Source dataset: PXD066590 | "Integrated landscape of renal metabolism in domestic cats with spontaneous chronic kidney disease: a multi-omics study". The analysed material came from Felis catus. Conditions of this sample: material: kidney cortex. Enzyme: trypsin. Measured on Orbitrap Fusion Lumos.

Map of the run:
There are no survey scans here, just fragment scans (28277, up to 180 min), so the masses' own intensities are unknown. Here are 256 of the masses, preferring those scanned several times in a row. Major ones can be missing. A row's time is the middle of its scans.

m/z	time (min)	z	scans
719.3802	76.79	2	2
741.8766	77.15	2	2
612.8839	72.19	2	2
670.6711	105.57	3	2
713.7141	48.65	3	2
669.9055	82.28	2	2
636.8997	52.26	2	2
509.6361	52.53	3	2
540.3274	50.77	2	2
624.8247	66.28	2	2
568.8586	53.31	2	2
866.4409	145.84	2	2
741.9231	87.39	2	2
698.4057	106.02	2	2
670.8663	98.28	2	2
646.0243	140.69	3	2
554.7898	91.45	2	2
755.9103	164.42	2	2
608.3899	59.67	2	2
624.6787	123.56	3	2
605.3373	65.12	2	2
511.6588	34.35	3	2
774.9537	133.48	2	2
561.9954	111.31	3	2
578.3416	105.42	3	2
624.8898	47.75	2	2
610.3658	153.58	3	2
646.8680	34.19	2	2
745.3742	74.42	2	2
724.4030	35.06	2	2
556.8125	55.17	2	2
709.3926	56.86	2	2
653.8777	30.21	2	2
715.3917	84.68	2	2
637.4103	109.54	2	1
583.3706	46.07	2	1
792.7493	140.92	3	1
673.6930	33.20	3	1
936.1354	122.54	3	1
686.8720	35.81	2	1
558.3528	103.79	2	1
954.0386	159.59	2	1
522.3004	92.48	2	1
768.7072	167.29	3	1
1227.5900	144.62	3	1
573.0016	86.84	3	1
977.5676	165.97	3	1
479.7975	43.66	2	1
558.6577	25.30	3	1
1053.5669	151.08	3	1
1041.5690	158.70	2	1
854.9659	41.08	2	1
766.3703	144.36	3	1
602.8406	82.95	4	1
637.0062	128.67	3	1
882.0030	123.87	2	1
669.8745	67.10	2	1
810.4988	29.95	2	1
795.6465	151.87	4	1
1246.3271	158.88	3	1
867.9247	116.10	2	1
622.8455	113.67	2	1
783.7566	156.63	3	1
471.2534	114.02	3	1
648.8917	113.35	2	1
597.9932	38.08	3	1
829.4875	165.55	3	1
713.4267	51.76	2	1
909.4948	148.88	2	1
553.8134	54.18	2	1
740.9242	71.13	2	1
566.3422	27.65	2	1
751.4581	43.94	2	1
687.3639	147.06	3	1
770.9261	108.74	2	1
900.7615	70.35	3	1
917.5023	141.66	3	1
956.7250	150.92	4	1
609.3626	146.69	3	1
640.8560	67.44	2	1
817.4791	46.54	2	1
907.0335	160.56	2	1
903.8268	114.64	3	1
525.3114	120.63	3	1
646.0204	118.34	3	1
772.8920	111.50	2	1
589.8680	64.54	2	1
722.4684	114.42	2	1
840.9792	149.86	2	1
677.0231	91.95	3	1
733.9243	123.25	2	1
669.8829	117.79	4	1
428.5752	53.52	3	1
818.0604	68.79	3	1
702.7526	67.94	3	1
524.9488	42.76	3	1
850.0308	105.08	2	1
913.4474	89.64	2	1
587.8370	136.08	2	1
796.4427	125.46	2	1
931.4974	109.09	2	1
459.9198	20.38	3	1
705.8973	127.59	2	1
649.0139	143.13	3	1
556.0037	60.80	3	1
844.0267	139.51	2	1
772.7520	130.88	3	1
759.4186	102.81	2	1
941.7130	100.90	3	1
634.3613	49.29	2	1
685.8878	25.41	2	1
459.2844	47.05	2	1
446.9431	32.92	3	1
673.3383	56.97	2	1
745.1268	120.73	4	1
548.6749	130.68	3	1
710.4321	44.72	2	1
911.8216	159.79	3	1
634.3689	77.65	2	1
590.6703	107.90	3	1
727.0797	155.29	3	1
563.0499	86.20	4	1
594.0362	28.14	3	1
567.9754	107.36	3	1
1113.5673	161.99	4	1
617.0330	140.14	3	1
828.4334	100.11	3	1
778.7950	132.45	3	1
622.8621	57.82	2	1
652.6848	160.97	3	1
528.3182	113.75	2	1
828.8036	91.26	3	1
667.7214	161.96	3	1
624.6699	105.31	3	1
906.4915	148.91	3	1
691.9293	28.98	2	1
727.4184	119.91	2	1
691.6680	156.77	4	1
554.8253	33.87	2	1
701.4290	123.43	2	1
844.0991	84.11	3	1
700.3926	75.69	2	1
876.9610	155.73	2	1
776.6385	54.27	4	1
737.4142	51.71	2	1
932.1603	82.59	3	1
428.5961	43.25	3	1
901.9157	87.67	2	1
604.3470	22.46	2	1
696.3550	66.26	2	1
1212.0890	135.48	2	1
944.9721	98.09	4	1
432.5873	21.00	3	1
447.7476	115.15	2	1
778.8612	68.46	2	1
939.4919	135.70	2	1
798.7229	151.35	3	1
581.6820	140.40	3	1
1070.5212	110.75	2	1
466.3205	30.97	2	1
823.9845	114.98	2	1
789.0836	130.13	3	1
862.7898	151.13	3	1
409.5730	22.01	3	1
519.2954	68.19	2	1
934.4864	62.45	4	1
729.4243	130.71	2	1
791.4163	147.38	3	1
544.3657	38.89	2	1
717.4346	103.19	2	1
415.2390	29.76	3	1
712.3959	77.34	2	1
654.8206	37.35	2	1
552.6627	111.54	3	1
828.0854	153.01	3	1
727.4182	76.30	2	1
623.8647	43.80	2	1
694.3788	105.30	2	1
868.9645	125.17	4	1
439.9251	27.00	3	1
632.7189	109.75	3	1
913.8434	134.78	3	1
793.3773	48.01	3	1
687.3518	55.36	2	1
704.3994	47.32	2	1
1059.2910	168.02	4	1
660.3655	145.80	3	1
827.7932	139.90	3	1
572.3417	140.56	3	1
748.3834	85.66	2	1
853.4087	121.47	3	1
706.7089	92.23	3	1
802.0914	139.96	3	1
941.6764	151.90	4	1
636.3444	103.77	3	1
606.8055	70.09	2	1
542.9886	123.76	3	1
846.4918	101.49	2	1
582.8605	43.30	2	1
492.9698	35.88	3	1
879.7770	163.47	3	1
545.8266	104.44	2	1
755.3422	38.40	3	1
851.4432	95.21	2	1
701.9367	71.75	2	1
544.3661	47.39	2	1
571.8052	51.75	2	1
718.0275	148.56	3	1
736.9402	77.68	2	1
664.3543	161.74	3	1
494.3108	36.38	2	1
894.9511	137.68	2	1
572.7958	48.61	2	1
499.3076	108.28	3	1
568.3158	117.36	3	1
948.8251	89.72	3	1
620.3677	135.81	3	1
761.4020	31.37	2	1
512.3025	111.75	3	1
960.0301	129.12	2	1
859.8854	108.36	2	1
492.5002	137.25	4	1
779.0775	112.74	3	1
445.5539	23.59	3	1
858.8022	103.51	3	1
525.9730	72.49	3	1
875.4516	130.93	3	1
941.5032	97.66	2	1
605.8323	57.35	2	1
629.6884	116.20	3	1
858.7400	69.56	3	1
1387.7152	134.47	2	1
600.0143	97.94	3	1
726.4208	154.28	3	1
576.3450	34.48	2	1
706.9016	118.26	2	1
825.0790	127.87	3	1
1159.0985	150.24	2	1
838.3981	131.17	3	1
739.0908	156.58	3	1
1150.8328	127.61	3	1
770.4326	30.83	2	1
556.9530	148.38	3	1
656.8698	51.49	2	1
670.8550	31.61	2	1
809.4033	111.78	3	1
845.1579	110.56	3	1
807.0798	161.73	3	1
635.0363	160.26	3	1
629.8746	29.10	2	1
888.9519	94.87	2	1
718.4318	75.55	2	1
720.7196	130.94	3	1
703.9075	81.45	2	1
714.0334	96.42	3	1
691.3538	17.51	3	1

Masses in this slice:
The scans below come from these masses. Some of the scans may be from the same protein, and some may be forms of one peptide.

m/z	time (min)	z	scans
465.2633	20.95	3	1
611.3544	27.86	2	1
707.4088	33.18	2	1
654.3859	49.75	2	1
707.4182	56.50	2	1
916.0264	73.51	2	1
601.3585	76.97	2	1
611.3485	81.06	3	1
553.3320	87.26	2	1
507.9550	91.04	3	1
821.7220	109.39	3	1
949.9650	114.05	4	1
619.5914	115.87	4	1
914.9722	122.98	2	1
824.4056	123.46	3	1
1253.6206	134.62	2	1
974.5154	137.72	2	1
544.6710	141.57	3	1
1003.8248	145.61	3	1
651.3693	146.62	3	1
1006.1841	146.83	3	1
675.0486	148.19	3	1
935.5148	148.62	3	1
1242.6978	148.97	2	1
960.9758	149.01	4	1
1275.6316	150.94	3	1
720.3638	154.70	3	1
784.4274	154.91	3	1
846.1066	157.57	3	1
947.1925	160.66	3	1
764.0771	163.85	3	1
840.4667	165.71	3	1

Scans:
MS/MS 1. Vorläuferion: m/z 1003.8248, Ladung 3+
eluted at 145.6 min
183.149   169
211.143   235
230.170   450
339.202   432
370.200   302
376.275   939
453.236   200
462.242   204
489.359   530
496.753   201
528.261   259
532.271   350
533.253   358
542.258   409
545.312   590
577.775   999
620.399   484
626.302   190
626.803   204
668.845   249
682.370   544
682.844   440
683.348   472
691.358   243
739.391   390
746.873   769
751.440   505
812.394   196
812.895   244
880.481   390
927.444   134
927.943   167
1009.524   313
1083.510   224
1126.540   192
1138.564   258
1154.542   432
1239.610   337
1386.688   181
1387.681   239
What each peak is: [(376.275, "y1+"), (489.359, "y2+"), (620.399, "y3+"), (751.440, "y4+"), (880.481, "y5+"), (1009.524, "y6+"), (1138.564, "y7+"), (1239.610, "y8+"), (1386.688, "y9+"), (545.312, "b3+"), (682.370, "b4+"), (739.391, "b5+"), (370.200, "b5++"), (462.242, "b7++"), (1083.510, "b8+"), (542.258, "b8++"), (1154.542, "b9+"), (577.775, "b9++"), (626.302, "b10++"), (682.844, "b11++"), (746.873, "b12++"), (812.394, "b13++"), (496.753, "y6-NH3++"), (453.236, "b7-H2O++"), (533.253, "b8-H2O++"), (927.444, "b15-H2O++"), (927.943, "b15-NH3++"), (183.149, "int PL-CO"), (211.143, "int PL"), (339.202, "int PLQ"), (230.170, "cleaved tag"), (626.803, "b10++ M+1"), (683.348, "b11++ M+1"), (812.895, "b13++ M+1"), (1387.681, "y9+ M+1")]
Ranking:
1) (tmt)-VTDHGPSC(cam)APLQMFTEEEMMIK(tmt)	99%
Protein: Short/branched chain specific acyl-CoA dehydrogenase, mitochondrial (ACADSB, A0ABI7X857)

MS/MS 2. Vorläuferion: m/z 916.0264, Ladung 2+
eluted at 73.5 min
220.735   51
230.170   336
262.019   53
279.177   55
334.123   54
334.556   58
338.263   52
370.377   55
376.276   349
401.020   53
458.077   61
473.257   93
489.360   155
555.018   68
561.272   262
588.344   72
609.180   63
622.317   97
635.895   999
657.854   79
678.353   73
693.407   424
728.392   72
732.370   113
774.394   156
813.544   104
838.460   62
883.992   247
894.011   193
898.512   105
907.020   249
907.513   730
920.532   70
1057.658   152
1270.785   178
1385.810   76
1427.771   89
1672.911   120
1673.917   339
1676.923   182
What each peak is: [(376.276, "y1+"), (489.360, "y2+"), (813.544, "y5+"), (1057.658, "y7+"), (1270.785, "y9+"), (635.895, "y9++"), (1385.810, "y10+"), (693.407, "y10++"), (561.272, "b3+"), (774.394, "b5+"), (622.317, "b9++"), (728.392, "b11++"), (907.020, "precursor-H2O++"), (907.513, "precursor-NH3++"), (230.170, "cleaved tag")]
Ranking:
1) (tmt)-TDDGRPFPQVIK(tmt)	99%
Protein: Fructose-bisphosphate aldolase (ALDOA, A0ABI7ZTN8)

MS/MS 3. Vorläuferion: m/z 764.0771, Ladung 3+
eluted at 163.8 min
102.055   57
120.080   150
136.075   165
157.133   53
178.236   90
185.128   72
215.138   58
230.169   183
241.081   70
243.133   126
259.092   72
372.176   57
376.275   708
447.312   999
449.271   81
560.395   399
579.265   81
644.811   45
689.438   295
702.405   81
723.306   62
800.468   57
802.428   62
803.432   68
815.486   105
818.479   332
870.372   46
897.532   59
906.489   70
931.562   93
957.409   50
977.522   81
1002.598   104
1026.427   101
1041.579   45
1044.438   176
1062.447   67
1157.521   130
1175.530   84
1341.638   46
What each peak is: [(376.275, "y1+"), (447.312, "y2+"), (560.395, "y3+"), (689.438, "y4+"), (818.479, "y5+"), (931.562, "y6+"), (1002.598, "y7+"), (1062.447, "b11+"), (1175.530, "b12+"), (800.468, "y5-H2O+"), (723.306, "b8-H2O+"), (870.372, "b9-H2O+"), (957.409, "b10-H2O+"), (1044.438, "b11-H2O+"), (1157.521, "b12-H2O+"), (1341.638, "b14-H2O+"), (157.133, "int LA-CO"), (185.128, "int LA"), (215.138, "int IE-CO"), (241.081, "int EE-H2O"), (243.133, "int IE"), (259.092, "int EE"), (372.176, "int IEE"), (102.055, "imm(E)"), (120.080, "imm(F)"), (136.075, "imm(Y)"), (230.169, "cleaved tag")]
Ranking:
1) YGGTGASFFSSILAIEELAK(tmt)	90%
Protein: Short/branched chain specific acyl-CoA dehydrogenase, mitochondrial (ACADSB, A0ABI7X857)

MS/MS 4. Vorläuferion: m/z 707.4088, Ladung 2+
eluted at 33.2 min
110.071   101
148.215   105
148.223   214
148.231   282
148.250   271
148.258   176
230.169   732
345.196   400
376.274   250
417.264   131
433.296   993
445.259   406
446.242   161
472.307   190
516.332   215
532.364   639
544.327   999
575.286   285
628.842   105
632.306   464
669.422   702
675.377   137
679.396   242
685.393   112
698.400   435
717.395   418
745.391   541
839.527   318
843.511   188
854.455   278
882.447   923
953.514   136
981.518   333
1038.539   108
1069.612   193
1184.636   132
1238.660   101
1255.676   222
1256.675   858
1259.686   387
What each peak is: [(376.274, "y1+"), (433.296, "y2+"), (532.364, "y3+"), (669.422, "y4+"), (839.527, "y6+"), (1069.612, "y8+"), (345.196, "b1+"), (446.242, "b2+"), (575.286, "b3+"), (632.306, "b4+"), (745.391, "b5+"), (882.447, "b6+"), (981.518, "b7+"), (1038.539, "b8+"), (717.395, "a5+"), (854.455, "a6+"), (698.400, "precursor-H2O++"), (110.071, "imm(H)"), (230.169, "cleaved tag")]
Ranking:
1) (tmt)-DTEGLHVGK(tmt)	99%
Protein: Short/branched chain specific acyl-CoA dehydrogenase, mitochondrial (ACADSB, A0ABI7X857)

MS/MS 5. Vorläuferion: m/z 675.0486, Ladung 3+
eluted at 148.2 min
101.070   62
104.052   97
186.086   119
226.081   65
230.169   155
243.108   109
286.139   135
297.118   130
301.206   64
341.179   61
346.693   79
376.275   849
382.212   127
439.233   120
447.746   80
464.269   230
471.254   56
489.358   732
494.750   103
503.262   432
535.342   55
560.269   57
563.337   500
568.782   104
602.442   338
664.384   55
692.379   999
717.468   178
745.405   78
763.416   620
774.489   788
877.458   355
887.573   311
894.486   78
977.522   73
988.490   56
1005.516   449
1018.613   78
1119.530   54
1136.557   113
What each peak is: [(376.275, "y1+"), (489.358, "y2+"), (602.442, "y3+"), (717.468, "y4+"), (774.489, "y5+"), (887.573, "y6+"), (1018.613, "y7+"), (301.206, "b1+"), (464.269, "b2+"), (563.337, "b3+"), (692.379, "b4+"), (763.416, "b5+"), (877.458, "b6+"), (1005.516, "b7+"), (1136.557, "b8+"), (745.405, "b5-H2O+"), (988.490, "b7-NH3+"), (1119.530, "b8-NH3+"), (535.342, "a3+"), (664.384, "a4+"), (977.522, "a7+"), (186.086, "int AN"), (243.108, "int NQ"), (286.139, "int LGD"), (101.070, "imm(Q)"), (104.052, "imm(M)"), (230.169, "cleaved tag")]
Ranking:
1) (tmt)-AYVEANQMLGDLIK(tmt)	99%
Protein: pyruvate carboxylase (PC, A0ABI8ASF2)

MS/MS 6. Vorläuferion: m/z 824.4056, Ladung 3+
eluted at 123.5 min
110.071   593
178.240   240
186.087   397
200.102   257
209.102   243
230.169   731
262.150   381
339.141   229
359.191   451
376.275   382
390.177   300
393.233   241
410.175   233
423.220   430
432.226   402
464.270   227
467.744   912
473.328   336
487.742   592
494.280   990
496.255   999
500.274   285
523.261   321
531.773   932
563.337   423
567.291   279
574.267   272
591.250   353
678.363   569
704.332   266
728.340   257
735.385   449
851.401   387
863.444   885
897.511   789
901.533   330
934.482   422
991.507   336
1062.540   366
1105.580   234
What each peak is: [(390.177, "y3+"), (591.250, "y5+"), (704.332, "y6+"), (851.401, "y7+"), (393.233, "b1+"), (494.280, "b2+"), (678.363, "b4+"), (735.385, "b5+"), (863.444, "b6+"), (934.482, "b7+"), (991.507, "b8+"), (1062.540, "b9+"), (563.337, "a3+"), (200.102, "int AGA"), (339.141, "int SNH"), (410.175, "int SNHA"), (110.071, "imm(H)"), (230.169, "cleaved tag")]
Ranking:
1) (tmt)-YTPSGQAGAAASESLFISNHAY	99%
Protein: Fructose-bisphosphate aldolase (ALDOA, A0ABI7ZTN8)

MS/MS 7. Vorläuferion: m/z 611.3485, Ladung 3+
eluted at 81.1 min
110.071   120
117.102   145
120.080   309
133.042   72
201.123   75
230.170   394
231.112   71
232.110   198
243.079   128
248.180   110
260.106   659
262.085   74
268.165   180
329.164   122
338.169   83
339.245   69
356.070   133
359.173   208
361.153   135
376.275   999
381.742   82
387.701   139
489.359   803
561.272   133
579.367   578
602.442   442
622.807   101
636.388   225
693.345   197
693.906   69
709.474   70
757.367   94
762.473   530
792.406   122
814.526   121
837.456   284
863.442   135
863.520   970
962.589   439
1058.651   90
Compared with scan 2, the neutral mass is about 0.99 Da heavier. Shared peaks include that scan's b3+, y1+ and y2+. Moved by the same mass, divided by the ion's charge: scan 2's b9++ to 622.807, y5+ to 814.526, y7+ to 1058.651, y9++ to 636.388, y10++ to 693.906.
What each peak is: [(376.275, "y1+"), (489.359, "y2+"), (814.526, "y5+"), (1058.651, "y7+"), (636.388, "y9++"), (693.906, "y10++"), (561.272, "b3+"), (387.701, "b5++"), (622.807, "b9++"), (757.367, "b5-NH3+"), (120.080, "imm(F)"), (230.170, "cleaved tag")]
Ranking:
1) (tmt)-TDDGRPFPQ(deam)VIK(tmt)	95%
Protein: Fructose-bisphosphate aldolase (ALDOA, A0ABI7ZTN8)

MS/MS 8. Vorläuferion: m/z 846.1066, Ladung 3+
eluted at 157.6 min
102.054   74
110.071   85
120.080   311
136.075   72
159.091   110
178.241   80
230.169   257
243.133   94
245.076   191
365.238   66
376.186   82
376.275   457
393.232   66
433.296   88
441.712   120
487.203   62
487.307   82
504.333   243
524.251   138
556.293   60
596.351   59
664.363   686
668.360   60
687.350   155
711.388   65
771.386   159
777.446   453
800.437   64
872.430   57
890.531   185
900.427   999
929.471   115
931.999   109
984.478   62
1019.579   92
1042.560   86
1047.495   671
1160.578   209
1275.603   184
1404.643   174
What each peak is: [(376.275, "y1+"), (504.333, "y2+"), (664.363, "y3+"), (777.446, "y4+"), (890.531, "y5+"), (1019.579, "y6+"), (393.232, "b1+"), (556.293, "b2+"), (771.386, "b5+"), (900.427, "b6+"), (1047.495, "b7+"), (1160.578, "b8+"), (1275.603, "b9+"), (1404.643, "b10+"), (487.307, "y2-NH3+"), (365.238, "a1+"), (872.430, "a6+"), (243.133, "int EL"), (245.076, "int DE"), (376.186, "int FID"), (487.203, "int DELE"), (102.054, "imm(E)"), (120.080, "imm(F)"), (136.075, "imm(Y)"), (230.169, "cleaved tag")]
Ranking:
1) (tmt)-YYGGTEFIDELEILC(cam)QK(tmt)	99%
Protein: Serine hydroxymethyltransferase (SHMT1, A0ABI7XTY9)

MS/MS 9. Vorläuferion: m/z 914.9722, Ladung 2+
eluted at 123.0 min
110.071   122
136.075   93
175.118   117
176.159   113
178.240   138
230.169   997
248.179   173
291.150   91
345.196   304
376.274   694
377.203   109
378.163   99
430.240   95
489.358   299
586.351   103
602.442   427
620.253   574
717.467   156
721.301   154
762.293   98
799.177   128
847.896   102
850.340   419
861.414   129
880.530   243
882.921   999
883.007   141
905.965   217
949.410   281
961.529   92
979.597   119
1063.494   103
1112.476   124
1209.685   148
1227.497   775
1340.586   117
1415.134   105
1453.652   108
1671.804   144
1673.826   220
What each peak is: [(376.274, "y1+"), (489.358, "y2+"), (602.442, "y3+"), (717.467, "y4+"), (880.530, "y5+"), (979.597, "y6+"), (1209.685, "y8+"), (345.196, "b1+"), (620.253, "b3+"), (721.301, "b4+"), (850.340, "b5+"), (949.410, "b6+"), (1112.476, "b7+"), (1227.497, "b8+"), (1340.586, "b9+"), (1453.652, "b10+"), (905.965, "precursor-H2O++"), (378.163, "int VYD"), (136.075, "imm(Y)"), (230.169, "cleaved tag")]
Ranking:
1) (tmt)-DC(cam)DTEVYDIIK(tmt)	99%
Protein: Serine hydroxymethyltransferase (SHMT1, A0ABI7XTY9)

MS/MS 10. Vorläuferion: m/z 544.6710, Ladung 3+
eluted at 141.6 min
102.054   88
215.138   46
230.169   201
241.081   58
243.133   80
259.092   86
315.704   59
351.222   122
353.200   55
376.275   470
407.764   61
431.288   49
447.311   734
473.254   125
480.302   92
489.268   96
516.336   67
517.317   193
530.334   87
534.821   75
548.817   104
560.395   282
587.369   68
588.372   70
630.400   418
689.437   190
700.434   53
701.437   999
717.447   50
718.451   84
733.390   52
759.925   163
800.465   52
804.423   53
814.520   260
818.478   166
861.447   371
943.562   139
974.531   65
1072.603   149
Compared with scan 3, the neutral mass is about 658.22 Da lighter. The peaks in common include that scan's y1+, y2+, y3+, y4+ and y5+. Shifted by that mass: that scan's b12+ to 517.317 (b3+ here).
What each peak is: [(376.275, "y1+"), (447.311, "y2+"), (560.395, "y3+"), (689.437, "y4+"), (818.478, "y5+"), (517.317, "b3+"), (630.400, "b4+"), (701.437, "b5+"), (814.520, "b6+"), (943.562, "b7+"), (1072.603, "b8+"), (800.465, "y5-H2O+"), (215.138, "int IE-CO"), (241.081, "int EE-H2O"), (243.133, "int IE"), (259.092, "int EE"), (102.054, "imm(E)"), (230.169, "cleaved tag")]
Ranking:
1) (tmt)-SSILAIEELAK(tmt)	99%
Protein: Short/branched chain specific acyl-CoA dehydrogenase, mitochondrial (ACADSB, A0ABI7X857)

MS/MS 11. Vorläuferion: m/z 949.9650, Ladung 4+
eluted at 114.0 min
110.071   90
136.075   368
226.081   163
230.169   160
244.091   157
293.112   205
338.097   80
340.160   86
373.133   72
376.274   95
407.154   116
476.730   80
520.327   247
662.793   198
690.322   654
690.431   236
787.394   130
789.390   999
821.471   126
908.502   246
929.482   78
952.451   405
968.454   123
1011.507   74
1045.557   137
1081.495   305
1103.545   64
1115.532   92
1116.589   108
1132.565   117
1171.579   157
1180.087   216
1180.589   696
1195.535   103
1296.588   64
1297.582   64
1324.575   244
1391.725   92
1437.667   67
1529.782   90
What each peak is: [(376.274, "y1+"), (520.327, "y3+"), (690.431, "y5+"), (821.471, "y6+"), (908.502, "y7+"), (1045.557, "y8+"), (1116.589, "y9+"), (1391.725, "y11+"), (1103.545, "y18++"), (1180.589, "y20++"), (787.394, "y20+++"), (690.322, "b5+"), (789.390, "b6+"), (952.451, "b7+"), (1081.495, "b8+"), (1195.535, "b9+"), (1324.575, "b10+"), (1437.667, "b11+"), (1171.579, "y20-H2O++"), (1296.588, "a10+"), (226.081, "int EN-H2O"), (244.091, "int EN"), (293.112, "int YE"), (340.160, "int PGGQ"), (373.133, "int ENE"), (407.154, "int YEN"), (110.071, "imm(H)"), (136.075, "imm(Y)"), (230.169, "cleaved tag"), (1297.582, "a10+ M+1")]
Ranking:
1) (tmt)-SGNSDVYENEIPGGQYTN(deam)LHFQAHSMGLGSK(tmt)	60%
2) (tmt)-SGNSDVYENEIPGGQYTNLHFQAHSMGLGSK(tmt) via the M+1 peak	30%
Protein: pyruvate carboxylase (PC, A0ABI8ASF2)

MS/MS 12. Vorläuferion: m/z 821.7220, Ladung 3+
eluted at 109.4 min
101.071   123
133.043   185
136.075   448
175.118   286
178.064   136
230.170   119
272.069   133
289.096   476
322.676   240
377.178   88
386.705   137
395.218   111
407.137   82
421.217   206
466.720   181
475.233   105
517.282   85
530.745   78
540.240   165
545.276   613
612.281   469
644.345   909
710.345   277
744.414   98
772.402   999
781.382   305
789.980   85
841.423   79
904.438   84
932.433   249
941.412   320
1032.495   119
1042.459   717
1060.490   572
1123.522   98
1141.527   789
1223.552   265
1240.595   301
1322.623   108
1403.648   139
What each peak is: [(175.118, "y1+"), (377.178, "y3+"), (540.240, "y4+"), (710.345, "y6+"), (781.382, "y7+"), (941.412, "y8+"), (1042.459, "y9+"), (1141.527, "y10+"), (1240.595, "y11+"), (1403.648, "y12+"), (545.276, "b3+"), (644.345, "b4+"), (772.402, "b5+"), (932.433, "b6+"), (1060.490, "b7+"), (1223.552, "b8+"), (1322.623, "b9+"), (1123.522, "y10-H2O+"), (517.282, "a3+"), (904.438, "a6+"), (1032.495, "a7+"), (289.096, "int QC(cam)"), (101.071, "imm(Q)"), (133.043, "imm(C(cam))"), (136.075, "imm(Y)"), (230.170, "cleaved tag")]
Ranking:
1) (tmt)-GEEVQC(cam)QYVVTC(cam)AGLYSDR	99%
Protein: L-2-hydroxyglutarate dehydrogenase, mitochondrial (L2HGDH, A0ABI7WK43)

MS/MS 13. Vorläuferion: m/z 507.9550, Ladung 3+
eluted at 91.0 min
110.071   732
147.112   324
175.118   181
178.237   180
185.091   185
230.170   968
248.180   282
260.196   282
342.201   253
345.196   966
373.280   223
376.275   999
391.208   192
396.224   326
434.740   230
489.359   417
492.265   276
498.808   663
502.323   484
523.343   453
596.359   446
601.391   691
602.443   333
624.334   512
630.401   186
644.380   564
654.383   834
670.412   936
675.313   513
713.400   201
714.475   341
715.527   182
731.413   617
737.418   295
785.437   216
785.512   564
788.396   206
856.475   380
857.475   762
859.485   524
What each peak is: none
Ranking: unknown

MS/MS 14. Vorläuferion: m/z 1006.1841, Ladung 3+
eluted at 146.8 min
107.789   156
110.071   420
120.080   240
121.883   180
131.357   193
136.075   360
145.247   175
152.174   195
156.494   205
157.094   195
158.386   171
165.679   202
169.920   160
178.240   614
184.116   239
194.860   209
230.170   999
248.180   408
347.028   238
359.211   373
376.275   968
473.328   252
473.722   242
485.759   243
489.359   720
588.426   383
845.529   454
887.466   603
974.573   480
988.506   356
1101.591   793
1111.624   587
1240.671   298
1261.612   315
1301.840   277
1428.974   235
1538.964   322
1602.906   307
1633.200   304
What each peak is: [(376.275, "y1+"), (489.359, "y2+"), (588.426, "y3+"), (845.529, "y5+"), (974.573, "y6+"), (1111.624, "y7+"), (1240.671, "y8+"), (359.211, "b1+"), (887.466, "b6+"), (988.506, "b7+"), (1101.591, "b8+"), (1261.612, "b9+"), (110.071, "imm(H)"), (230.170, "cleaved tag")]
Ranking:
1) (tmt)-EVSQVDTIC(cam)EC(cam)LLEHEEQVLK(tmt)	99%
Protein: Nucleoporin Nup133/Nup155-like C-terminal domain-containing protein (NUP133, A0ABI7XXY0)

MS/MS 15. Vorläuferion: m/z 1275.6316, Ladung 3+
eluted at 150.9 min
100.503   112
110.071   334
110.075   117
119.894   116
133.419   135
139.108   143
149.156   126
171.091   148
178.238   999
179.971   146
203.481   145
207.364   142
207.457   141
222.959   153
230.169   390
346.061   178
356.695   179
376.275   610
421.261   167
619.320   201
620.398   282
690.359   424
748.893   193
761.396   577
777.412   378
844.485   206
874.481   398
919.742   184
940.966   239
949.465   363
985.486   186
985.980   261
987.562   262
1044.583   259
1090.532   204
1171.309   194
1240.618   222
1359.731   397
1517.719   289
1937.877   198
What each peak is: [(376.275, "y1+"), (620.398, "y3+"), (1517.719, "y10+"), (619.320, "b4+"), (690.359, "b5+"), (761.396, "b6+"), (874.481, "b7+"), (987.562, "b8+"), (1044.583, "b9+"), (1359.731, "b12+"), (748.893, "b13++"), (777.412, "b14++"), (949.465, "b17++"), (110.071, "imm(H)"), (230.169, "cleaved tag")]
Ranking:
1) (tmt)-SSQSAALLGVTDHGPSC(cam)APLQMFTEEEMMIK(tmt) via the M+1 peak	90%
Protein: Short/branched chain specific acyl-CoA dehydrogenase, mitochondrial (ACADSB, A0ABI7X857)

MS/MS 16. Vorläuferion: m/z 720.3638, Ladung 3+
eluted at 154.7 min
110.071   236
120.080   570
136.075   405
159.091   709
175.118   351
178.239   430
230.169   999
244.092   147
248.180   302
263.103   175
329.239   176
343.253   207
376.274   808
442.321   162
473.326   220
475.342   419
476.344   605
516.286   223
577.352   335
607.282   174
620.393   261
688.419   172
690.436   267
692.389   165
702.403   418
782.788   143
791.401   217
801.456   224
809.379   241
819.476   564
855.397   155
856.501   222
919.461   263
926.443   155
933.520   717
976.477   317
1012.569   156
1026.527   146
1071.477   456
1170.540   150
What each peak is: [(175.118, "y1+"), (607.282, "y5+"), (855.397, "y7+"), (926.443, "y8+"), (343.253, "b1+"), (577.352, "b3+"), (690.436, "b4+"), (819.476, "b5+"), (933.520, "b6+"), (791.401, "y7-CH4SO+"), (919.461, "y9-CH4SO+"), (976.477, "y10-CH4SO+"), (120.080, "imm(F)"), (159.091, "imm(W)"), (230.169, "cleaved tag")]
Ranking:
1) (tmt)-LFSIENWGGATFDVAM(ox)R	99%
Protein: pyruvate carboxylase (PC, A0ABI8ASF2)

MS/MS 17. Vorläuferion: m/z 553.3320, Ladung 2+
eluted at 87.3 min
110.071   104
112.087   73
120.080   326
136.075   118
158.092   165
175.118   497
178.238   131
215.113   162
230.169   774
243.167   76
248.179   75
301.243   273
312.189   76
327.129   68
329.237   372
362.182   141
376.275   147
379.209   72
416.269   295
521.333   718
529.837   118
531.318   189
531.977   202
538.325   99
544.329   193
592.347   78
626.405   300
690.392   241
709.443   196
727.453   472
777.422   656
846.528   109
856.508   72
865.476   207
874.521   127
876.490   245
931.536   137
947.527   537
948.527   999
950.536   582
What each peak is: [(175.118, "y1+"), (379.209, "y3+"), (690.392, "y6+"), (777.422, "y7+"), (329.237, "b1+"), (416.269, "b2+"), (626.405, "b4+"), (727.453, "b5+"), (874.521, "b6+"), (931.536, "b7+"), (158.092, "y1-NH3+"), (215.113, "y2-NH3+"), (362.182, "y3-NH3+"), (709.443, "b5-H2O+"), (856.508, "b6-H2O+"), (301.243, "a1+"), (846.528, "a6+"), (544.329, "precursor-H2O++"), (312.189, "int PLT"), (112.087, "imm(R-NH3)"), (120.080, "imm(F)"), (230.169, "cleaved tag")]
Ranking:
1) (tmt)-VSPLTFGR	99%
Protein: Caveolae associated protein 2 (CAVIN2, A0ABI7XUL2)

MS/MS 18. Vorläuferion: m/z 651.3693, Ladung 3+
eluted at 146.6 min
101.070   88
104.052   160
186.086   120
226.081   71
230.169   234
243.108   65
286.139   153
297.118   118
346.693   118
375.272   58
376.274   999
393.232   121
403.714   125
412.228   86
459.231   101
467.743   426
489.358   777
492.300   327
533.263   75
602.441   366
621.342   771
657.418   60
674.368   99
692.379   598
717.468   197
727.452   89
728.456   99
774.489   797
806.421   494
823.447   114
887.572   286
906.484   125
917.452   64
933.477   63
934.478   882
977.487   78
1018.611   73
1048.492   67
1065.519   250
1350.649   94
Relative to scan 5, this peptide measures about 71.04 Da lighter. The peaks in common include scan 5's y1+, y2+, y3+, y4+, y5+, y6+ and y7+. Shifted by that mass: that scan's b2+ to 393.232 (b1+ here), b3+ to 492.300 (b2+ here), b4+ to 621.342 (b3+ here), b5+ to 692.379 (b4+ here), b6+ to 806.421 (b5+ here).
What each peak is: [(376.274, "y1+"), (489.358, "y2+"), (602.441, "y3+"), (717.468, "y4+"), (774.489, "y5+"), (887.572, "y6+"), (1018.611, "y7+"), (393.232, "b1+"), (492.300, "b2+"), (621.342, "b3+"), (692.379, "b4+"), (806.421, "b5+"), (934.478, "b6+"), (1065.519, "b7+"), (1350.649, "b10+"), (674.368, "b4-H2O+"), (917.452, "b6-NH3+"), (1048.492, "b7-NH3+"), (906.484, "a6+"), (186.086, "int AN"), (243.108, "int NQ"), (286.139, "int LGD"), (101.070, "imm(Q)"), (104.052, "imm(M)"), (230.169, "cleaved tag")]
Ranking:
1) (tmt)-YVEANQMLGDLIK(tmt)	99%
Protein: pyruvate carboxylase (PC, A0ABI8ASF2)

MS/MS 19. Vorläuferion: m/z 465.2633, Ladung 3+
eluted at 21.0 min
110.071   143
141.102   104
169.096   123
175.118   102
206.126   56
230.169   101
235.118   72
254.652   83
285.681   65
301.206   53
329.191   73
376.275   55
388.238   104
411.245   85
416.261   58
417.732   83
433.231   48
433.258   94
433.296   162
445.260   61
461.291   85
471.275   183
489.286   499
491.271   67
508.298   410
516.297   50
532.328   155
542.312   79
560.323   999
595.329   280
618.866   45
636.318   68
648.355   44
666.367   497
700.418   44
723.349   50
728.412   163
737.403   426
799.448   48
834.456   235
What each peak is: [(175.118, "y1+"), (411.245, "y3+"), (206.126, "y3++"), (508.298, "y4+"), (254.652, "y4++"), (595.329, "y5+"), (666.367, "y6+"), (737.403, "y7+"), (834.456, "y8+"), (417.732, "y8++"), (301.206, "b1+"), (388.238, "b2+"), (489.286, "b3+"), (560.323, "b4+"), (728.412, "b6+"), (799.448, "b7+"), (491.271, "y4-NH3+"), (648.355, "y6-H2O+"), (471.275, "b3-H2O+"), (542.312, "b4-H2O+"), (461.291, "a3+"), (532.328, "a4+"), (700.418, "a6+"), (141.102, "int AP-CO"), (169.096, "int AP"), (235.118, "int PH"), (110.071, "imm(H)"), (230.169, "cleaved tag")]
Ranking:
1) (tmt)-ASTAPAASPHVR	99%
Protein: pyruvate carboxylase (PC, A0ABI8ASF2)

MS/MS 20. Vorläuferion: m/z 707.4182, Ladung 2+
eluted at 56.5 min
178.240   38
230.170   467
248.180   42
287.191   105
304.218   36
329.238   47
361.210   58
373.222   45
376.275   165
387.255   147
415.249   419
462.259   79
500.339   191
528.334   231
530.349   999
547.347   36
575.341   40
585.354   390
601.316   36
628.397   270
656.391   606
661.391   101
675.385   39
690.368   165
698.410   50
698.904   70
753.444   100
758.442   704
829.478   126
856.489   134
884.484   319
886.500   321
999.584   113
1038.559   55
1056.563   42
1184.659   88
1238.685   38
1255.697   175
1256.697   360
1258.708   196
What each peak is: [(376.275, "y1+"), (530.349, "y3+"), (661.391, "y4+"), (758.442, "y5+"), (829.478, "y6+"), (886.500, "y7+"), (999.584, "y8+"), (287.191, "b1+"), (415.249, "b2+"), (528.334, "b3+"), (585.354, "b4+"), (656.391, "b5+"), (753.444, "b6+"), (884.484, "b7+"), (1038.559, "b9+"), (387.255, "a2+"), (500.339, "a3+"), (628.397, "a5+"), (856.489, "a7+"), (698.410, "precursor-H2O++"), (698.904, "precursor-NH3++"), (230.170, "cleaved tag")]
Ranking:
1) (tmt)-GQIGAPMPGK(tmt)	99%
Protein: pyruvate carboxylase (PC, A0ABI8ASF2)

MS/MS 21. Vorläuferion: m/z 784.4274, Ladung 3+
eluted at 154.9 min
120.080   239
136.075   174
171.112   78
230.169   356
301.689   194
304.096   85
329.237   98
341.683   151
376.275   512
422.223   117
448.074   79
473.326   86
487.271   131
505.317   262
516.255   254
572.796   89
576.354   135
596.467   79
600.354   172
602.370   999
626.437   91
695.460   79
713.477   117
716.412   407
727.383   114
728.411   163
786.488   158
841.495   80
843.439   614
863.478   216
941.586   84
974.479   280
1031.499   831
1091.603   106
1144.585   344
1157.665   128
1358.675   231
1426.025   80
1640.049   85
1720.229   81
What each peak is: none
Ranking: no reliable match

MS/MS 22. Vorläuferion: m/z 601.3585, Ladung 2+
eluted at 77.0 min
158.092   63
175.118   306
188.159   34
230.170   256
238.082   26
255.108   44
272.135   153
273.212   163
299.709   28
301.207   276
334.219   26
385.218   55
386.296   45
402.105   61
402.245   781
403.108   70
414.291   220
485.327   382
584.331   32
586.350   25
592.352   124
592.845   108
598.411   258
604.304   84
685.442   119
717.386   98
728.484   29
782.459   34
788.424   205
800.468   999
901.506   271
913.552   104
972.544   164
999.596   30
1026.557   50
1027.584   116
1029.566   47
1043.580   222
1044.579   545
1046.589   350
What each peak is: [(175.118, "y1+"), (402.245, "y3+"), (604.304, "y5+"), (717.386, "y6+"), (788.424, "y7+"), (901.506, "y8+"), (301.207, "b1+"), (414.291, "b2+"), (485.327, "b3+"), (598.411, "b4+"), (685.442, "b5+"), (800.468, "b6+"), (913.552, "b7+"), (158.092, "y1-NH3+"), (272.135, "y2-NH3+"), (385.218, "y3-NH3+"), (782.459, "b6-H2O+"), (273.212, "a1+"), (386.296, "a2+"), (592.352, "precursor-H2O++"), (592.845, "precursor-NH3++"), (230.170, "cleaved tag")]
Ranking:
1) (tmt)-ALAISDLNR	99%
Protein: pyruvate carboxylase (PC, A0ABI8ASF2)

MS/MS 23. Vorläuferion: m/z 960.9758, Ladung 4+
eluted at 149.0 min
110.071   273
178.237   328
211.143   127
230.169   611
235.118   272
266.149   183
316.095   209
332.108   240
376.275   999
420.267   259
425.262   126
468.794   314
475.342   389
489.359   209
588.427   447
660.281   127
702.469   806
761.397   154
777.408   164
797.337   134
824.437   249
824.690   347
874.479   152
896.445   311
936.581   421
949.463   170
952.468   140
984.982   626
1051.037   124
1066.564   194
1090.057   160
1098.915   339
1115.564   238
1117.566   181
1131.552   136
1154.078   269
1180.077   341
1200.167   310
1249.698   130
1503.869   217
What each peak is: [(376.275, "y1+"), (489.359, "y2+"), (761.397, "b6+"), (874.479, "b7+"), (777.408, "b14++"), (949.463, "b17++"), (984.982, "b18++"), (1090.057, "b20++"), (1154.078, "b21++"), (110.071, "imm(H)"), (230.169, "cleaved tag")]
Ranking:
1) (tmt)-SSQSAALLGVTDHGPSC(cam)APLQMFTEEEM(ox)MIK(tmt) via the M+1 peak	45%
2) (tmt)-SSQSAALLGVTDHGPSC(cam)APLQMFTEEEMM(ox)IK(tmt) via the M+1 peak	25%
3) (tmt)-SSQSAALLGVTDHGPSC(cam)APLQM(ox)FTEEEMMIK(tmt) via the M+1 peak	15%
Protein: Short/branched chain specific acyl-CoA dehydrogenase, mitochondrial (ACADSB, A0ABI7X857)

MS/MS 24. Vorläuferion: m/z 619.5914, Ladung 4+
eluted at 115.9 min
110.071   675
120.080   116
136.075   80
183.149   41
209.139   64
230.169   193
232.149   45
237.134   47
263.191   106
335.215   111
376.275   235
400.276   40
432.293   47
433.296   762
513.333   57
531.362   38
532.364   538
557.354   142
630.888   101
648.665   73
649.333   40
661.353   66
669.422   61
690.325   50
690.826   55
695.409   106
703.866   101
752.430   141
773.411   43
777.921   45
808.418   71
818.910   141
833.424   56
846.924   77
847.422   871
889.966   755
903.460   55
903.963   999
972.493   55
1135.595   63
Relative to scan 4, the neutral mass is about 1061.53 Da heavier. Shared peaks include scan 4's y1+, y2+, y3+ and y4+.
What each peak is: [(376.275, "y1+"), (433.296, "y2+"), (532.364, "y3+"), (669.422, "y4+"), (335.215, "y4++"), (777.921, "y12++"), (400.276, "b2+"), (661.353, "b4+"), (808.418, "b5+"), (1135.595, "b8+"), (703.866, "b10++"), (818.910, "b12++"), (847.422, "b13++"), (903.963, "b14++"), (972.493, "b15++"), (648.665, "b15+++"), (209.139, "int HV-CO"), (237.134, "int HV"), (110.071, "imm(H)"), (120.080, "imm(F)"), (230.169, "cleaved tag")]
Ranking:
1) (tmt)-GITC(cam)FLVDRDTEGLHVGK(tmt)	99%
Protein: Short/branched chain specific acyl-CoA dehydrogenase, mitochondrial (ACADSB, A0ABI7X857)

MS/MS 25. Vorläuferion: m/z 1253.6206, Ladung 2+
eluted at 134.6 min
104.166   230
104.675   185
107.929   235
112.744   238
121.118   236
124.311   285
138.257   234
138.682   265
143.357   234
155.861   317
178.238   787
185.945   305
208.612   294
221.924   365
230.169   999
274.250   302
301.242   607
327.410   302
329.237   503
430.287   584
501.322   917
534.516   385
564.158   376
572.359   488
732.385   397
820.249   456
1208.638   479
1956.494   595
What each peak is: none
Ranking: unknown

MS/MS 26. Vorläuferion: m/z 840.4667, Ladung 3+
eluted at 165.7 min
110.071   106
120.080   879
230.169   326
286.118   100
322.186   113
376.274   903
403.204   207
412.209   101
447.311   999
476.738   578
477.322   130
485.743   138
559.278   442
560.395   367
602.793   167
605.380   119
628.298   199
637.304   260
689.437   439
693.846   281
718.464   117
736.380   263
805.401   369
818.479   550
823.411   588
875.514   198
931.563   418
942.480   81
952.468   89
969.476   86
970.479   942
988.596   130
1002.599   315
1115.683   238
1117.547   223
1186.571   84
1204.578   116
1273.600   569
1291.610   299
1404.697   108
Compared with scan 3, the neutral mass is about 229.17 Da heavier. The peaks in common include that scan's y1+, y2+, y3+, y4+, y5+, y6+ and y7+. Moved by the same mass: scan 3's b11+ to 1291.610, b12+ to 1404.697.
What each peak is: [(376.274, "y1+"), (447.311, "y2+"), (560.395, "y3+"), (689.437, "y4+"), (818.479, "y5+"), (931.563, "y6+"), (1002.599, "y7+"), (1115.683, "y8+"), (736.380, "b6+"), (823.411, "b7+"), (970.479, "b8+"), (1117.547, "b9+"), (1204.578, "b10+"), (1291.610, "b11+"), (1404.697, "b12+"), (805.401, "b7-H2O+"), (952.468, "b8-H2O+"), (1186.571, "b10-H2O+"), (1273.600, "b11-H2O+"), (942.480, "a8+"), (120.080, "imm(F)"), (230.169, "cleaved tag")]
Ranking:
1) (tmt)-YGGTGASFFSSILAIEELAK(tmt)	99%
Protein: Short/branched chain specific acyl-CoA dehydrogenase, mitochondrial (ACADSB, A0ABI7X857)

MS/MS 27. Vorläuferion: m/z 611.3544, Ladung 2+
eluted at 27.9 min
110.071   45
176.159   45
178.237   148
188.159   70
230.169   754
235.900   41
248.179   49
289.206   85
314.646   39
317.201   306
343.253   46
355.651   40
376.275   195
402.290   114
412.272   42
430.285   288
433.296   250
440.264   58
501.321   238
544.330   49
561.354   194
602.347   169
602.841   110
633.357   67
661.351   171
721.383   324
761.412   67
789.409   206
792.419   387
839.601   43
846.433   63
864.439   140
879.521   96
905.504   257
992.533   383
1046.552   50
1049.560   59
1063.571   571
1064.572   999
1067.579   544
What each peak is: [(376.275, "y1+"), (433.296, "y2+"), (561.354, "y3+"), (721.383, "y4+"), (792.419, "y5+"), (905.504, "y6+"), (317.201, "b1+"), (430.285, "b2+"), (501.321, "b3+"), (661.351, "b4+"), (789.409, "b5+"), (846.433, "b6+"), (544.330, "y3-NH3+"), (412.272, "b2-H2O+"), (289.206, "a1+"), (402.290, "a2+"), (633.357, "a4+"), (761.412, "a5+"), (602.347, "precursor-H2O++"), (602.841, "precursor-NH3++"), (230.169, "cleaved tag")]
Ranking:
1) (tmt)-SLAC(cam)QGK(tmt)	99%
Protein: Fructose-bisphosphate aldolase (ALDOA, A0ABI7ZTN8)

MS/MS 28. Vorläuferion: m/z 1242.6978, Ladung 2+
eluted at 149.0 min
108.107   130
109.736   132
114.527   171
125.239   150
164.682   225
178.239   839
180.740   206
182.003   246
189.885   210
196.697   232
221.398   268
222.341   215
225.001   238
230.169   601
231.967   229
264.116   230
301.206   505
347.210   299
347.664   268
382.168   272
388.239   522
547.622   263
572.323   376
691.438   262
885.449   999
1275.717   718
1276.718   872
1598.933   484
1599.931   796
What each peak is: [(1275.717, "y13+"), (1598.933, "y16+"), (301.206, "b1+"), (388.239, "b2+"), (572.323, "b4+"), (885.449, "b7+"), (230.169, "cleaved tag"), (1276.718, "y13+ M+1"), (1599.931, "y16+ M+1")]
Ranking:
1) (tmt)-ASPSPTDPIIPAVPIGPPPAGFR via the M+1 peak	60%
2) none of these	40%
Protein: pyruvate carboxylase (PC, A0ABI8ASF2), if the peptide is right

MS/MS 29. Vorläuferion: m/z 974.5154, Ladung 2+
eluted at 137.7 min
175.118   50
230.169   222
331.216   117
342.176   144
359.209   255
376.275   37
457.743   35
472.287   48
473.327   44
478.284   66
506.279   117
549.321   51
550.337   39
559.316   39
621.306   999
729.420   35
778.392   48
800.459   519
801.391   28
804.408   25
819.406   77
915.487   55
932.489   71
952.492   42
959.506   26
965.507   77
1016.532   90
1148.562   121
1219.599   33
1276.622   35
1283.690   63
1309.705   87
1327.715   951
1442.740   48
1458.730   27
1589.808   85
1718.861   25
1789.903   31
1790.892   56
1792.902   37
What each peak is: [(175.118, "y1+"), (472.287, "y4+"), (559.316, "y5+"), (729.420, "y7+"), (800.459, "y8+"), (915.487, "y9+"), (1016.532, "y10+"), (1327.715, "y13+"), (1442.740, "y14+"), (359.209, "b1+"), (506.279, "b2+"), (621.306, "b3+"), (819.406, "b5+"), (932.489, "b6+"), (1148.562, "b8+"), (1219.599, "b9+"), (1276.622, "b10+"), (1589.808, "b13+"), (342.176, "y3-NH3+"), (1309.705, "y13-H2O+"), (801.391, "b5-H2O+"), (1458.730, "b12-H2O+"), (331.216, "a1+"), (478.284, "a2+"), (965.507, "precursor-H2O++"), (230.169, "cleaved tag")]
Ranking:
1) (tmt)-EFDPTITDAGLSLPSR	99%
Protein: Caldesmon 1 (CALD1, A0ABI7WW06)

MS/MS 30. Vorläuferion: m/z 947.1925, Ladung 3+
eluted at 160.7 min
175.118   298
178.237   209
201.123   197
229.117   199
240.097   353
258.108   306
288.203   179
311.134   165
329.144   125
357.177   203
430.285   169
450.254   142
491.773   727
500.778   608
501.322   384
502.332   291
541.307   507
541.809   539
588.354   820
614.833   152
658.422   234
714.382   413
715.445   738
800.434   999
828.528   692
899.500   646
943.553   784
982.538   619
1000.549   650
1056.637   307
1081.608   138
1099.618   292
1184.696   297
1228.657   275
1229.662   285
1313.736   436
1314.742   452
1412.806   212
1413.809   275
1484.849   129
What each peak is: [(175.118, "y1+"), (288.203, "y2+"), (502.332, "y4+"), (658.422, "y6+"), (715.445, "y7+"), (828.528, "y8+"), (943.553, "y9+"), (1056.637, "y10+"), (1184.696, "y11+"), (1313.736, "y12+"), (1412.806, "y13+"), (430.285, "b2+"), (501.322, "b3+"), (588.354, "b4+"), (800.434, "b6+"), (899.500, "b7+"), (1000.549, "b8+"), (1099.618, "b9+"), (1228.657, "b10+"), (982.538, "b8-H2O+"), (1081.608, "b9-H2O+"), (201.123, "int VT"), (229.117, "int VE"), (240.097, "int EQ-H2O"), (258.108, "int EQ"), (311.134, "int EQA-H2O"), (329.144, "int EQA"), (357.177, "int VEQ"), (1229.662, "b10+ M+1"), (1314.742, "y12+ M+1"), (1413.809, "y13+ M+1")]
Ranking:
1) (tmt)-TVASPDVTVEQAVEQIDIGGVTLLR	99%
Protein: Bifunctional purine biosynthesis protein ATIC (ATIC, A0ABI7ZRX7)

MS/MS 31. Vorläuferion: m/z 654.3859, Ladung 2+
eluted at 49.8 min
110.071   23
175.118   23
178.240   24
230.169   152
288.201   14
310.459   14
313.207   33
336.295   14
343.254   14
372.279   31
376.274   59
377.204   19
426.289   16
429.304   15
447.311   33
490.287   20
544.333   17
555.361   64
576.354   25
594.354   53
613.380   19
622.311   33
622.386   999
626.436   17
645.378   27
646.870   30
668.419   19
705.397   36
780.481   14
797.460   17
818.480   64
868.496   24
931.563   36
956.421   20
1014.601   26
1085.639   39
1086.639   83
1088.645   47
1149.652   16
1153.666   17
What each peak is: [(376.274, "y1+"), (447.311, "y2+"), (576.354, "y3+"), (705.397, "y4+"), (818.480, "y5+"), (931.563, "y6+"), (377.204, "b1+"), (490.287, "b2+"), (429.304, "y2-H2O+"), (426.289, "b2-CH4SO+"), (668.419, "b4-CH4SO+"), (797.460, "b5-CH4SO+"), (868.496, "b6-CH4SO+"), (622.386, "precursor-CH4SO++"), (645.378, "precursor-H2O++"), (230.169, "cleaved tag")]
Ranking:
1) (tmt)-M(ox)IIEEAK(tmt)	45%
2) (tmt)-M(ox)LLEEAK(tmt)	45%
Protein: T-complex protein 1 subunit epsilon (CCT5, A0ABI7YZ56)

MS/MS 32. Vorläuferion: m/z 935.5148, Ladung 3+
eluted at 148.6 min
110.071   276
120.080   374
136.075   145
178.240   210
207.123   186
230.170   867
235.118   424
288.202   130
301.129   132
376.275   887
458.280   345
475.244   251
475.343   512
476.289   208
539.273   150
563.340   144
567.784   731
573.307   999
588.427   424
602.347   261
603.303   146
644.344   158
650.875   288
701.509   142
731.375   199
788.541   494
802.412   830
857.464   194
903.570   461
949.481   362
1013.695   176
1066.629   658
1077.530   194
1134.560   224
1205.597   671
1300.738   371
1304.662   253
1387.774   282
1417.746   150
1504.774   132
What each peak is: [(376.275, "y1+"), (475.343, "y2+"), (588.427, "y3+"), (701.509, "y4+"), (788.541, "y5+"), (903.570, "y6+"), (1066.629, "y7+"), (602.347, "y8++"), (1300.738, "y9+"), (650.875, "y9++"), (1387.774, "y10+"), (458.280, "b2+"), (573.307, "b3+"), (644.344, "b4+"), (731.375, "b5+"), (802.412, "b6+"), (949.481, "b7+"), (1077.530, "b8+"), (1134.560, "b9+"), (1205.597, "b10+"), (1304.662, "b11+"), (1417.746, "b12+"), (1504.774, "b13+"), (207.123, "int PH-CO"), (235.118, "int PH"), (301.129, "int HY"), (110.071, "imm(H)"), (120.080, "imm(F)"), (136.075, "imm(Y)"), (230.170, "cleaved tag")]
Ranking:
1) (tmt)-LDN(deam)ASAFQGAVISPHYDSLLVK(tmt)	99%
Protein: pyruvate carboxylase (PC, A0ABI8ASF2)

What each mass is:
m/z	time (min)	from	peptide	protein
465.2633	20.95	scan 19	(tmt)-ASTAPAASPHVR	pyruvate carboxylase (A0ABI8ASF2)
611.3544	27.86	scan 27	(tmt)-SLAC(cam)QGK(tmt)	ALDOA
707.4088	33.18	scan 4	(tmt)-DTEGLHVGK(tmt)	ACADSB
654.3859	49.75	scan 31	(tmt)-M(ox)IIEEAK(tmt) (I or L uncertain)	CCT5
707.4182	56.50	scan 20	(tmt)-GQIGAPMPGK(tmt)	pyruvate carboxylase (A0ABI8ASF2)
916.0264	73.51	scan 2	(tmt)-TDDGRPFPQVIK(tmt)	ALDOA
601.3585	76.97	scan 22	(tmt)-ALAISDLNR	pyruvate carboxylase (A0ABI8ASF2)
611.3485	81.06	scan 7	(tmt)-TDDGRPFPQ(deam)VIK(tmt)	ALDOA
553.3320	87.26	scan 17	(tmt)-VSPLTFGR	CAVIN2
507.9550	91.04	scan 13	no label	-
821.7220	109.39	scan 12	(tmt)-GEEVQC(cam)QYVVTC(cam)AGLYSDR	L2HGDH
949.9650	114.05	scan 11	(tmt)-SGNSDVYENEIPGGQYTN(deam)LHFQAHSMGLGSK(tmt) (uncertain)	pyruvate carboxylase (A0ABI8ASF2)
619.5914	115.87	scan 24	(tmt)-GITC(cam)FLVDRDTEGLHVGK(tmt)	ACADSB
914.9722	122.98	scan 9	(tmt)-DC(cam)DTEVYDIIK(tmt)	SHMT1
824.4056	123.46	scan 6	(tmt)-YTPSGQAGAAASESLFISNHAY	ALDOA
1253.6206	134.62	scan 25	no label	-
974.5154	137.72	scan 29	(tmt)-EFDPTITDAGLSLPSR	CALD1
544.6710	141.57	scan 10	(tmt)-SSILAIEELAK(tmt)	ACADSB
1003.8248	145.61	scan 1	(tmt)-VTDHGPSC(cam)APLQMFTEEEMMIK(tmt)	ACADSB
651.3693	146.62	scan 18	(tmt)-YVEANQMLGDLIK(tmt)	pyruvate carboxylase (A0ABI8ASF2)
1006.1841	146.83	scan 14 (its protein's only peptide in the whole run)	(tmt)-EVSQVDTIC(cam)EC(cam)LLEHEEQVLK(tmt)	NUP133 (rests on one peptide)
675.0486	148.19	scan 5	(tmt)-AYVEANQMLGDLIK(tmt)	pyruvate carboxylase (A0ABI8ASF2)
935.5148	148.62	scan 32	(tmt)-LDN(deam)ASAFQGAVISPHYDSLLVK(tmt)	pyruvate carboxylase (A0ABI8ASF2)
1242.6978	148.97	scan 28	(tmt)-ASPSPTDPIIPAVPIGPPPAGFR via the M+1 peak (uncertain)	pyruvate carboxylase (A0ABI8ASF2), if the peptide is right
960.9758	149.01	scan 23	(tmt)-SSQSAALLGVTDHGPSC(cam)APLQMFTEEEM(ox)MIK(tmt) via the M+1 peak (site uncertain)	ACADSB
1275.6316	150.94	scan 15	(tmt)-SSQSAALLGVTDHGPSC(cam)APLQMFTEEEMMIK(tmt) via the M+1 peak	ACADSB
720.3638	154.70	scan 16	(tmt)-LFSIENWGGATFDVAM(ox)R	pyruvate carboxylase (A0ABI8ASF2)
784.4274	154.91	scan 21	no label	-
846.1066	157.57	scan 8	(tmt)-YYGGTEFIDELEILC(cam)QK(tmt)	SHMT1
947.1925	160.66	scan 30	(tmt)-TVASPDVTVEQAVEQIDIGGVTLLR	ATIC
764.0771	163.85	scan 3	YGGTGASFFSSILAIEELAK(tmt)	ACADSB
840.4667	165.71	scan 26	(tmt)-YGGTGASFFSSILAIEELAK(tmt)	ACADSB

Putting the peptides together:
- Scans 1, 3, 4, 10, 15, 23, 24 and 26: 6 peptides of Short/branched chain specific acyl-CoA dehydrogenase, mitochondrial (ACADSB, A0ABI7X857). These scans cover residues 71-101, 147-166 and 267-284 of its 468 residues.
- Scans 2, 6, 7 and 27: 3 peptides of Fructose-bisphosphate aldolase (ALDOA, A0ABI7ZTN8). These scans cover residues 167-178 and 415-443 of its 443 residues.
- Scans 5, 11, 16, 18, 19, 20, 22 and 32: 8 peptides of pyruvate carboxylase (PC, A0ABI8ASF2). These scans cover residues 84-95, 472-493, 666-682, 921-951, 958-971, 1127-1135 and 1175-1184 of its 1243 residues. Scan 28 may belong here too.
- Scans 8 and 9: 2 peptides of Serine hydroxymethyltransferase (SHMT1, A0ABI7XTY9). These scans cover residues 28-38 and 82-98 of its 445 residues.